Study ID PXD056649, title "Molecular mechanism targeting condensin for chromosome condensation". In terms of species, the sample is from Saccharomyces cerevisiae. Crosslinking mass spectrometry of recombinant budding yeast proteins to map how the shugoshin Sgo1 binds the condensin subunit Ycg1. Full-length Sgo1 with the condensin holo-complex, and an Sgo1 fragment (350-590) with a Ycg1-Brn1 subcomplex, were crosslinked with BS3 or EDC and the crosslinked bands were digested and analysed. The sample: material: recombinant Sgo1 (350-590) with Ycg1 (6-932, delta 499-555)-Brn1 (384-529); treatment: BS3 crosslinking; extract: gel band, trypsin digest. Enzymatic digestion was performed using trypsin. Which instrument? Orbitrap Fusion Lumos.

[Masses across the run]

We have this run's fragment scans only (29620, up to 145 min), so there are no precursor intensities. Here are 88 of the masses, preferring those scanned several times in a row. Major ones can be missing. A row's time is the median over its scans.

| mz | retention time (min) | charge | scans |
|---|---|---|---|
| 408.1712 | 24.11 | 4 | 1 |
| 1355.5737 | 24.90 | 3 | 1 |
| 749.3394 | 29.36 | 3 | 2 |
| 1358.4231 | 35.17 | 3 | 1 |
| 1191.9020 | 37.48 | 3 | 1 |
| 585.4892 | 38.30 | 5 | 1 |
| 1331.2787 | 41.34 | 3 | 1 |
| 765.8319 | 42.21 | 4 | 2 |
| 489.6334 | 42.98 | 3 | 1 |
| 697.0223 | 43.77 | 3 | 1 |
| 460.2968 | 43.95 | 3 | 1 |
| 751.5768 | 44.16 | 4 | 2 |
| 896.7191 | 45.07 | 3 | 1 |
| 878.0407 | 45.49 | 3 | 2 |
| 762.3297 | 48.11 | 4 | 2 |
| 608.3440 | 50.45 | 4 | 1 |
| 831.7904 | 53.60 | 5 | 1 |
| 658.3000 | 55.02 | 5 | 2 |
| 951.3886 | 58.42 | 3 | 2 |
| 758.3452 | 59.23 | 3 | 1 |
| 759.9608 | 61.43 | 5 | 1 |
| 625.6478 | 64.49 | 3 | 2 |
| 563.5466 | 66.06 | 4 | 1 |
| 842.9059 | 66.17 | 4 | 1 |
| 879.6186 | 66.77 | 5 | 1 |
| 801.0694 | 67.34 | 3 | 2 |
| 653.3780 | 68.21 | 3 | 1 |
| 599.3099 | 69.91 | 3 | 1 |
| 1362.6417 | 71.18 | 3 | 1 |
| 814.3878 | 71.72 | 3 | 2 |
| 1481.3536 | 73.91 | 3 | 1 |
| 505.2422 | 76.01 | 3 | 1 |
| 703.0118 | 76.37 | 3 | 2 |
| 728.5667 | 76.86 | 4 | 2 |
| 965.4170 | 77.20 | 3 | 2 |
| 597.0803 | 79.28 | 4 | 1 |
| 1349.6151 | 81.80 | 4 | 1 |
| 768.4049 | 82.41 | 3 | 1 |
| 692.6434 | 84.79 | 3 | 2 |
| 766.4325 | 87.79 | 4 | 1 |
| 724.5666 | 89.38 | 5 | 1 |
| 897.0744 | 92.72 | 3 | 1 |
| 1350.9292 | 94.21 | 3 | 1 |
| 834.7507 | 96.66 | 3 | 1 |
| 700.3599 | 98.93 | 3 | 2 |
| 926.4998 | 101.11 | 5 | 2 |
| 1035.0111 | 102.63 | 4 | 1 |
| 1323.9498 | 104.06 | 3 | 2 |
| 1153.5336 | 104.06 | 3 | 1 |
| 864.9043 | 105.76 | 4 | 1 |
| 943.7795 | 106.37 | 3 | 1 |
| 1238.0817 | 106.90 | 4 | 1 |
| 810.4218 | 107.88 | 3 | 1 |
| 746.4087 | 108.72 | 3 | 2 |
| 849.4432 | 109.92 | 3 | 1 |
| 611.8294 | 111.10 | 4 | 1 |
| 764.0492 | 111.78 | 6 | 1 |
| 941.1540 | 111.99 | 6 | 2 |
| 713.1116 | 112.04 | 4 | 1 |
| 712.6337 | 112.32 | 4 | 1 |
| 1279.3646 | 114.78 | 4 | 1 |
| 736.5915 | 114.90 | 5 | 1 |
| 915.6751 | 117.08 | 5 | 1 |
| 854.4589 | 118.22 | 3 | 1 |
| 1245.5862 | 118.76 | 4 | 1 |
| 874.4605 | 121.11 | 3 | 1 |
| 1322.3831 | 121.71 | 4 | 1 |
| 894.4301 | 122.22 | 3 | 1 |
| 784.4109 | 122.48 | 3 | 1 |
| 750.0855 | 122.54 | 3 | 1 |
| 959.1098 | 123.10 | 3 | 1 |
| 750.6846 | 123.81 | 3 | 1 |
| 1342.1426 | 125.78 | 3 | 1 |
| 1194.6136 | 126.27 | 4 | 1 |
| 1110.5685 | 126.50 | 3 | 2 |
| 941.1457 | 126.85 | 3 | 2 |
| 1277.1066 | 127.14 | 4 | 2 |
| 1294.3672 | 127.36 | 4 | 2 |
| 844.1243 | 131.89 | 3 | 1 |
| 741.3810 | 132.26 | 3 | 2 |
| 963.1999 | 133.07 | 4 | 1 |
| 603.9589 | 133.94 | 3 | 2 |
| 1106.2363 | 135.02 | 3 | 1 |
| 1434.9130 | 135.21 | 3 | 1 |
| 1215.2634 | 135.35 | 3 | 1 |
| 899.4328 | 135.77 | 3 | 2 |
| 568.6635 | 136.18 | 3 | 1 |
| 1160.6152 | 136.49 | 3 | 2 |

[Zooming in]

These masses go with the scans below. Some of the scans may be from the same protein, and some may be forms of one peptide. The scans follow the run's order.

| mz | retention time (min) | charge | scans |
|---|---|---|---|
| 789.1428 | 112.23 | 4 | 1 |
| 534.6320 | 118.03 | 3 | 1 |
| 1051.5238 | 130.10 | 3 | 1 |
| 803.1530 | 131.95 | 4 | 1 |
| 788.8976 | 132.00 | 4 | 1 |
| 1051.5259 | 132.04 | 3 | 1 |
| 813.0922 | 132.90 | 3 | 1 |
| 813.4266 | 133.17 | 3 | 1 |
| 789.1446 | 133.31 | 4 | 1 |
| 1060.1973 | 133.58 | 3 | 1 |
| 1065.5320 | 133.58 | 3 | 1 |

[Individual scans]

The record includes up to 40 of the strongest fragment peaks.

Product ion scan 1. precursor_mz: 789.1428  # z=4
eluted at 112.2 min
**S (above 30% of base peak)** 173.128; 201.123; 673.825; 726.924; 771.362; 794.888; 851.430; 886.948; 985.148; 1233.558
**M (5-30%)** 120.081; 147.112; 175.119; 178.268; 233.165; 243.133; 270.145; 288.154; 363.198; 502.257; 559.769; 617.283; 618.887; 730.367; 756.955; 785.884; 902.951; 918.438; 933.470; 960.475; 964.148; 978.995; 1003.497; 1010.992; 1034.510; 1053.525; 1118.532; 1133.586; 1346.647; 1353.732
Explained peaks:
147.112,y1 +K
1003.497,y8
502.257,y8(2+)
1118.532,y9 +D
559.769,y9(2+)
1233.558,y10 +N(+0.98)
617.283,y10(2+)
1346.647,y11 +I
673.825,y11(2+)
730.367,y12(2+) +I
794.888,y13(2+) +E
851.430,y14(2+) +I
886.948,y15(2+) +A
1010.992,y17(2+) +TM(+15.99)
918.438,y23(3+)
985.148,y25(3+) +SI
201.123,b2 +SL
288.154,b3 +S
1034.510,b9
1133.586,b10 +V
785.884,y13-H2O(2+)
978.995,y17-CH4SO(2+)
270.145,b3-H2O
173.128,a2
243.133,IE internal
120.081,imm(F)
Proposed sequence: SLSINEKDFVTM(+15.99)AIEIIN(+0.98)DIRDDDIEK - confident
Protein: Condensin complex subunit 3 (YCG1, Q06680)

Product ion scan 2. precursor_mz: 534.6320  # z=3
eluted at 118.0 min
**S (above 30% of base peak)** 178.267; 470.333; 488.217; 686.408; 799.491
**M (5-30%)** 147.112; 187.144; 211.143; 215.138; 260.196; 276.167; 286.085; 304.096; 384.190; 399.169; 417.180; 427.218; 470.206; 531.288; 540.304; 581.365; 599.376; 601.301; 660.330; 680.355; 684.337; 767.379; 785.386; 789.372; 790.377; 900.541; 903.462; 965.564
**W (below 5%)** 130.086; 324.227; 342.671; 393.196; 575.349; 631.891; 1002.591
Explained peaks:
147.112,y1 +K
260.196,y2 +I
187.144,y3(2+) +L
470.333,y4 +P
599.376,y5 +E
686.408,y6 +S
799.491,y7 +L
900.541,y8 +T
304.096,b2 +(+42.01)-NM(+15.99)
417.180,b3 +L
488.217,b4 +A
601.301,b5 +L
130.086,y1-NH3
581.365,y5-H2O
286.085,b2-H2O
399.169,b3-H2O
470.206,b4-H2O
684.337,b6-H2O
785.386,b7-H2O
211.143,PL internal
215.138,LT internal
324.227,PLI internal
427.218,LSEP internal
Proposed sequence: (+42.01)-NM(+15.99)LALTTLSEPLIK - probable
Protein: Condensin complex subunit 3 (YCG1, Q06680)

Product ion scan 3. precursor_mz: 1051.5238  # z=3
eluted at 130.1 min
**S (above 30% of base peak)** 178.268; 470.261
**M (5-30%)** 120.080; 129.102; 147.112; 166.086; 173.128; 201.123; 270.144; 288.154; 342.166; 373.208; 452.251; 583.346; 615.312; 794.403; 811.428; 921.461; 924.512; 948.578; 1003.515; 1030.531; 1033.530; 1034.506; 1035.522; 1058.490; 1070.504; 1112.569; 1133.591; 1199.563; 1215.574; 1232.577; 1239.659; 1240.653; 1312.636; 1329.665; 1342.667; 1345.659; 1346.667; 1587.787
Against scan 1, the neutral mass is about 0.99 Da lighter. Recurring here: that scan's b2, b3, b9, b10, y1 and y8. Shifted by that mass, divided by the ion's charge: scan 1's y10 to 1232.577, y11 to 1345.659, y13(2+) to 794.403.
Explained peaks:
147.112,y1 +K
1003.515,y8
1232.577,y10 +ND
1345.659,y11 +I
1587.787,y13 +EI
794.403,y13(2+)
201.123,b2 +SL
288.154,b3 +S
1034.506,b9
1133.591,b10 +V
129.102,y1-H2O
270.144,b3-H2O
173.128,a2
470.261,EIIN internal
120.080,imm(F)
1346.667,y11+i
Proposed sequence: SLSINEKDFVTM(+15.99)AIEIINDIRDDDIEK - probable
Protein: Condensin complex subunit 3 (YCG1, Q06680)

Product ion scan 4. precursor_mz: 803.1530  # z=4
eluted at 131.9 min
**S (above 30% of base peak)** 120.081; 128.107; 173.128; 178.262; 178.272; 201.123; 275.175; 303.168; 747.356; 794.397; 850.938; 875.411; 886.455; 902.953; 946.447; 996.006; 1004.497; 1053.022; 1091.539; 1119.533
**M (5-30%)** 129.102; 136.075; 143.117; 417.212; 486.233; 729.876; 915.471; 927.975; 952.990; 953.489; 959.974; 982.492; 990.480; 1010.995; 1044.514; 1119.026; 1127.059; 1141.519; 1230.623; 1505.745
Explained peaks:
729.876,y12(2+)
794.397,y13(2+) +E
850.938,y14(2+) +I
886.455,y15(2+) +A
959.974,y16(2+) +M(+15.99)
201.123,b2 +SL
1091.539,b9
129.102,y1-H2O
927.975,y16-CH4SO(2+)
173.128,a2
120.081,imm(F)
Proposed sequence: SLSINEK(+57.02)DFVTM(+15.99)AIEIINDIRDDDIEK - unlikely; else SLSINEKD(+57.02)FVTM(+15.99)AIEIINDIRDDDIEK - unlikely; else SLSINE(+57.02)KDFVTM(+15.99)AIEIINDIRDDDIEK - unlikely
Positional isomers that this scan does not fully resolve.
Protein: Condensin complex subunit 3 (YCG1, Q06680), if the peptide is right

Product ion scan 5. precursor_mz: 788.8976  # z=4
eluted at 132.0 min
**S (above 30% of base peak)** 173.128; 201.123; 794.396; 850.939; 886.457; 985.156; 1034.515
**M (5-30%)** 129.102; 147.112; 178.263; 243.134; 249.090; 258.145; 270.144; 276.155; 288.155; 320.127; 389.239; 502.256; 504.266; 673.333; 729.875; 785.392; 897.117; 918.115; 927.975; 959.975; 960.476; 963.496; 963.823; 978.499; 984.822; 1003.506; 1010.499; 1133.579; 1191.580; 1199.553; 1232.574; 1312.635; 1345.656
Same neutral mass as scan 3, in a different charge state, but 2 min later. Recurring here: that scan's b3, b9, b10, y1, y8, y10, y11 and y13(2+).
Explained peaks:
147.112,y1 +K
276.155,y2 +E
389.239,y3 +I
504.266,y4 +D
1003.506,y8
502.256,y8(2+)
1232.574,y10 +ND
1345.656,y11 +I
673.333,y11(2+)
729.875,y12(2+) +I
794.396,y13(2+) +E
850.939,y14(2+) +I
886.457,y15(2+) +A
959.975,y16(2+) +M(+15.99)
1010.499,y17(2+) +T
918.115,y23(3+)
984.822,y25(3+) +SI
201.123,b2 +SL
288.155,b3 +S
1034.515,b9
1133.579,b10 +V
129.102,y1-H2O
258.145,y2-H2O
785.392,y13-H2O(2+)
927.975,y16-CH4SO(2+)
978.499,y17-CH4SO(2+)
270.144,b3-H2O
173.128,a2
243.134,IE internal
249.090,TM(+15.99) internal
320.127,TM(+15.99)A internal
960.476,y16(2+)+i
985.156,y25(3+)+i
Proposed sequence: SLSINEKDFVTM(+15.99)AIEIINDIRDDDIEK - confident
Protein: Condensin complex subunit 3 (YCG1, Q06680)

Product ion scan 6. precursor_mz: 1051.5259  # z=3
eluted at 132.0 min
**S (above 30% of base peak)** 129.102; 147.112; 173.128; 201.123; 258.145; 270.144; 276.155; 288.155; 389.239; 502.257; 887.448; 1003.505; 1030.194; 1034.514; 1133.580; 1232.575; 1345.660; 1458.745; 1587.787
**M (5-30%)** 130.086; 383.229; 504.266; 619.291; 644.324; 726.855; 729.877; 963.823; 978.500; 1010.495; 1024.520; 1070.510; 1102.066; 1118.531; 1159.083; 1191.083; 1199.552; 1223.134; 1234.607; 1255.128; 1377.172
The same neutral mass as scan 5, at another charge and at about the same time. Shared peaks include that scan's y3, y4, y8, y8(2+), y10, y11, y12(2+) and y17(2+).
Explained peaks:
147.112,y1 +K
276.155,y2 +E
389.239,y3 +I
504.266,y4 +D
619.291,y5 +D
1003.505,y8 +IRD
502.257,y8(2+)
1118.531,y9 +D
1232.575,y10 +N
1345.660,y11 +I
1458.745,y12 +I
729.877,y12(2+)
1587.787,y13 +E
1010.495,y17(2+)
1191.083,y20(2+) +DFV
1255.128,y21(2+) +K
201.123,b2 +SL
288.155,b3 +S
644.324,b6 +INE
887.448,b8 +KD
1034.514,b9 +F
1133.580,b10 +V
726.855,b13(2+) +TM(+15.99)A
129.102,y1-H2O
130.086,y1-NH3
258.145,y2-H2O
978.500,y17-CH4SO(2+)
1159.083,y20-CH4SO(2+)
1223.134,y21-CH4SO(2+)
270.144,b3-H2O
383.229,b4-H2O
173.128,a2
1030.194,precursor-CH4SO(3+)
Proposed sequence: SLSINEKDFVTM(+15.99)AIEIINDIRDDDIEK - confident
Protein: Condensin complex subunit 3 (YCG1, Q06680)

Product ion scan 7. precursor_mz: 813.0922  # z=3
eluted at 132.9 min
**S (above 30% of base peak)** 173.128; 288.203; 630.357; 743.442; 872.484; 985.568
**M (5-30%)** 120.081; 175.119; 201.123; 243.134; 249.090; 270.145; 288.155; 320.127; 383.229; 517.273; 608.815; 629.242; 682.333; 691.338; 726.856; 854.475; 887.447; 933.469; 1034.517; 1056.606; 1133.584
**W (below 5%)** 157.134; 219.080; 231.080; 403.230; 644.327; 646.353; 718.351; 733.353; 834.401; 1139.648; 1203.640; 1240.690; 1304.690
Compared with scan 3, this peptide measures about 715.29 Da lighter. The peaks in common include that scan's b2, b3, b9 and b10. Shifted by that mass: that scan's y10 to 517.273 (y4 here), y11 to 630.357 (y5 here), y13 to 872.484 (y7 here).
Explained peaks:
175.119,y1 +R
288.203,y2 +I
403.230,y3 +D
517.273,y4 +N
630.357,y5 +I
743.442,y6 +I
872.484,y7 +E
985.568,y8 +I
1056.606,y9 +A
1203.640,y10 +M(+15.99)
1304.690,y11 +T
201.123,b2 +SL
288.155,b3 +S
644.327,b6 +INE
887.447,b8 +KD
1034.517,b9 +F
1133.584,b10 +V
691.338,b12(2+) +TM(+15.99)
726.856,b13(2+) +A
854.475,y7-H2O
1139.648,y10-CH4SO
1240.690,y11-CH4SO
270.145,b3-H2O
383.229,b4-H2O
608.815,b11-H2O(2+)
682.333,b12-H2O(2+)
173.128,a2
219.080,M(+15.99)A internal
231.080,TM(+15.99)-H2O internal
243.134,IE internal
249.090,TM(+15.99) internal
320.127,TM(+15.99)A internal
120.081,imm(F)
Proposed sequence: SLSINEKDFVTM(+15.99)AIEIINDIR - confident
Protein: Condensin complex subunit 3 (YCG1, Q06680)

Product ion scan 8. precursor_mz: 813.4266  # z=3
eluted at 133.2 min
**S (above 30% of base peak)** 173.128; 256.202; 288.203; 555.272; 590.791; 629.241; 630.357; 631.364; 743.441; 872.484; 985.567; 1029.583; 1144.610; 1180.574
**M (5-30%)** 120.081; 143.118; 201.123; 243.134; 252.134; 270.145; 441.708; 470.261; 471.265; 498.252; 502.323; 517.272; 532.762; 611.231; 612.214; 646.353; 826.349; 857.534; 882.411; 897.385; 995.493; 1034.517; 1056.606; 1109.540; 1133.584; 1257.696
Explained peaks:
288.203,y2 +IR
517.272,y4 +ND
630.357,y5 +I
743.441,y6 +I
872.484,y7 +E
985.567,y8 +I
1056.606,y9 +A
201.123,b2 +SL
1034.517,b9
1133.584,b10 +V
270.145,b3-H2O
498.252,b5-NH3
173.128,a2
470.261,EIIN internal
120.081,imm(F)
631.364,y5+i
Proposed sequence: SLSINEKDFVTM(+15.99)AIEIINDIR isolated at M+1 - confident
Protein: Condensin complex subunit 3 (YCG1, Q06680)

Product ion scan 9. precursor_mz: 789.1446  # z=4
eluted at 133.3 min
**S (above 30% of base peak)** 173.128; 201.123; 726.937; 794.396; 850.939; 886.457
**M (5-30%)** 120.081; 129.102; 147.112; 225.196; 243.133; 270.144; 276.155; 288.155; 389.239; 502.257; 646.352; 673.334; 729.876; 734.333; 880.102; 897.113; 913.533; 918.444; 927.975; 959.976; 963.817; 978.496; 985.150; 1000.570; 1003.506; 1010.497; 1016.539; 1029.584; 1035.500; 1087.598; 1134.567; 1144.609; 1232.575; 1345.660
Same precursor as scan 1, but 21 min later. A modification may sit on another residue here, which would move the fragments between the two sites. The peaks in common include that scan's b2, b3, y1, y8, y8(2+), y23(3+) and y25(3+).
Explained peaks:
147.112,y1 +K
276.155,y2 +E
389.239,y3 +I
1003.506,y8
502.257,y8(2+)
1232.575,y10 +ND
1345.660,y11 +I
673.334,y11(2+)
729.876,y12(2+) +I
794.396,y13(2+) +E
850.939,y14(2+) +I
886.457,y15(2+) +A
959.976,y16(2+) +M(+15.99)
1010.497,y17(2+) +T
880.102,y22(3+)
918.444,y23(3+) +N(+0.98)
985.150,y25(3+) +SI
201.123,b2 +SL
288.155,b3 +S
1035.500,b9
1134.567,b10 +V
129.102,y1-H2O
927.975,y16-CH4SO(2+)
978.496,y17-CH4SO(2+)
270.144,b3-H2O
173.128,a2
243.133,IE internal
120.081,imm(F)
Proposed sequence: SLSIN(+0.98)EKDFVTM(+15.99)AIEIINDIRDDDIEK - probable
Protein: Condensin complex subunit 3 (YCG1, Q06680)

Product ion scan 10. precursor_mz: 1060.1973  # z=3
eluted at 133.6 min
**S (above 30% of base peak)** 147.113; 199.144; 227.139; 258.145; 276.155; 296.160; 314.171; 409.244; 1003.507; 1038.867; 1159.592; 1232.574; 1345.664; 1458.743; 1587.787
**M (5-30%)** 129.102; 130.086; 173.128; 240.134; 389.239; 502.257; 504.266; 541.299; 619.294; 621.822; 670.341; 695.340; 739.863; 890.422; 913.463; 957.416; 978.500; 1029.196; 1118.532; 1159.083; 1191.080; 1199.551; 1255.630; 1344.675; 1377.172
Against scan 5, this peptide measures about 26.01 Da heavier. Shared peaks include scan 5's y1, y2, y3, y4, y8, y8(2+), y10 and y11. Moved by the same mass: scan 5's b2 to 227.139, b3 to 314.171, b10 to 1159.592.
Explained peaks:
147.113,y1 +K
276.155,y2 +E
389.239,y3 +I
504.266,y4 +D
619.294,y5 +D
890.422,y7 +RD
1003.507,y8 +I
502.257,y8(2+)
1118.532,y9 +D
1232.574,y10 +N
1345.664,y11 +I
1458.743,y12 +I
1587.787,y13 +E
1191.080,y20(2+)
227.139,b2 +(+26.02)-SL
314.171,b3 +S
541.299,b5 +IN
670.341,b6 +E
913.463,b8 +KD
1159.592,b10 +FV
739.863,b13(2+) +TM(+15.99)A
129.102,y1-H2O
130.086,y1-NH3
258.145,y2-H2O
1159.083,y20-CH4SO(2+)
296.160,b3-H2O
409.244,b4-H2O
621.822,b11-H2O(2+)
695.340,b12-H2O(2+)
199.144,a2
1038.867,precursor-CH4SO(3+)
Proposed sequence: (+26.02)-SLSINEKDFVTM(+15.99)AIEIINDIRDDDIEK - probable
Protein: Condensin complex subunit 3 (YCG1, Q06680)

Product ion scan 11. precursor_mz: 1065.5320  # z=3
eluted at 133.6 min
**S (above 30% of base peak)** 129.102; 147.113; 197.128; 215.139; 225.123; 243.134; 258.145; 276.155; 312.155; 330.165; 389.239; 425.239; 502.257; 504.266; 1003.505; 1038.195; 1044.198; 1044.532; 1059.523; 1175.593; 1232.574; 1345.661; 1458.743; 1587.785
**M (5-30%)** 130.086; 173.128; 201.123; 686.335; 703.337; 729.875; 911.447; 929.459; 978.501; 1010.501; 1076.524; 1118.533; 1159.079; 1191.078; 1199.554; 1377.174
Relative to scan 5, this peptide measures about 42.01 Da heavier. Shared peaks include scan 5's y3, y4, y8, y8(2+), y10, y11, y12(2+) and y17(2+). Moved by the same mass: scan 5's b2 to 243.134, b3 to 330.165, b9 to 1076.524, b10 to 1175.593.
Explained peaks:
147.113,y1 +K
276.155,y2 +E
389.239,y3 +I
504.266,y4 +D
1003.505,y8
502.257,y8(2+)
1118.533,y9 +D
1232.574,y10 +N
1345.661,y11 +I
1458.743,y12 +I
729.875,y12(2+)
1587.785,y13 +E
1010.501,y17(2+)
1191.078,y20(2+) +DFV
243.134,b2 +(+42.01)-SL
330.165,b3 +S
686.335,b6 +INE
929.459,b8 +KD
1076.524,b9 +F
1175.593,b10 +V
129.102,y1-H2O
130.086,y1-NH3
258.145,y2-H2O
978.501,y17-CH4SO(2+)
1159.079,y20-CH4SO(2+)
225.123,b2-H2O
312.155,b3-H2O
425.239,b4-H2O
911.447,b8-H2O
703.337,b12-H2O(2+)
215.139,a2
1044.198,precursor-CH4SO(3+)
1059.523,precursor-H2O(3+)
173.128,LS-CO internal
201.123,LS internal
1044.532,precursor-CH4SO(3+)+i
Proposed sequence: (+42.01)-SLSINEKDFVTM(+15.99)AIEIINDIRDDDIEK - probable
Protein: Condensin complex subunit 3 (YCG1, Q06680)

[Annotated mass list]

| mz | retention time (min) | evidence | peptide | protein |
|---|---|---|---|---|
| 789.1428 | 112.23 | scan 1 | SLSINEKDFVTM(+15.99)AIEIIN(+0.98)DIRDDDIEK | YCG1 |
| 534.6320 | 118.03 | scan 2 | (+42.01)-NM(+15.99)LALTTLSEPLIK | YCG1 |
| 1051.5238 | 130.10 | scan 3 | SLSINEKDFVTM(+15.99)AIEIINDIRDDDIEK | YCG1 |
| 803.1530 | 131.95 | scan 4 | SLSINEK(+57.02)DFVTM(+15.99)AIEIINDIRDDDIEK (only a guess) | YCG1, if the peptide is right |
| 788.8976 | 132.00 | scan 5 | SLSINEKDFVTM(+15.99)AIEIINDIRDDDIEK | YCG1 |
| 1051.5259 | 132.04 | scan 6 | SLSINEKDFVTM(+15.99)AIEIINDIRDDDIEK | YCG1 |
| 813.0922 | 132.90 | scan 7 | SLSINEKDFVTM(+15.99)AIEIINDIR | YCG1 |
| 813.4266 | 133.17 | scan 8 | SLSINEKDFVTM(+15.99)AIEIINDIR isolated at M+1 | YCG1 |
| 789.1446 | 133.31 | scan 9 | SLSIN(+0.98)EKDFVTM(+15.99)AIEIINDIRDDDIEK | YCG1 |
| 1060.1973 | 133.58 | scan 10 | (+26.02)-SLSINEKDFVTM(+15.99)AIEIINDIRDDDIEK | YCG1 |
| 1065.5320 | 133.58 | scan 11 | (+42.01)-SLSINEKDFVTM(+15.99)AIEIINDIRDDDIEK | YCG1 |

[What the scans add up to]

- Scans 1, 2, 3, 5, 6, 7, 8, 9, 10 and 11: 3 peptides of Condensin complex subunit 3 (YCG1, Q06680). These scans cover residues 449-462 and 470-496 of its 1035 residues. Scan 4 may belong here too.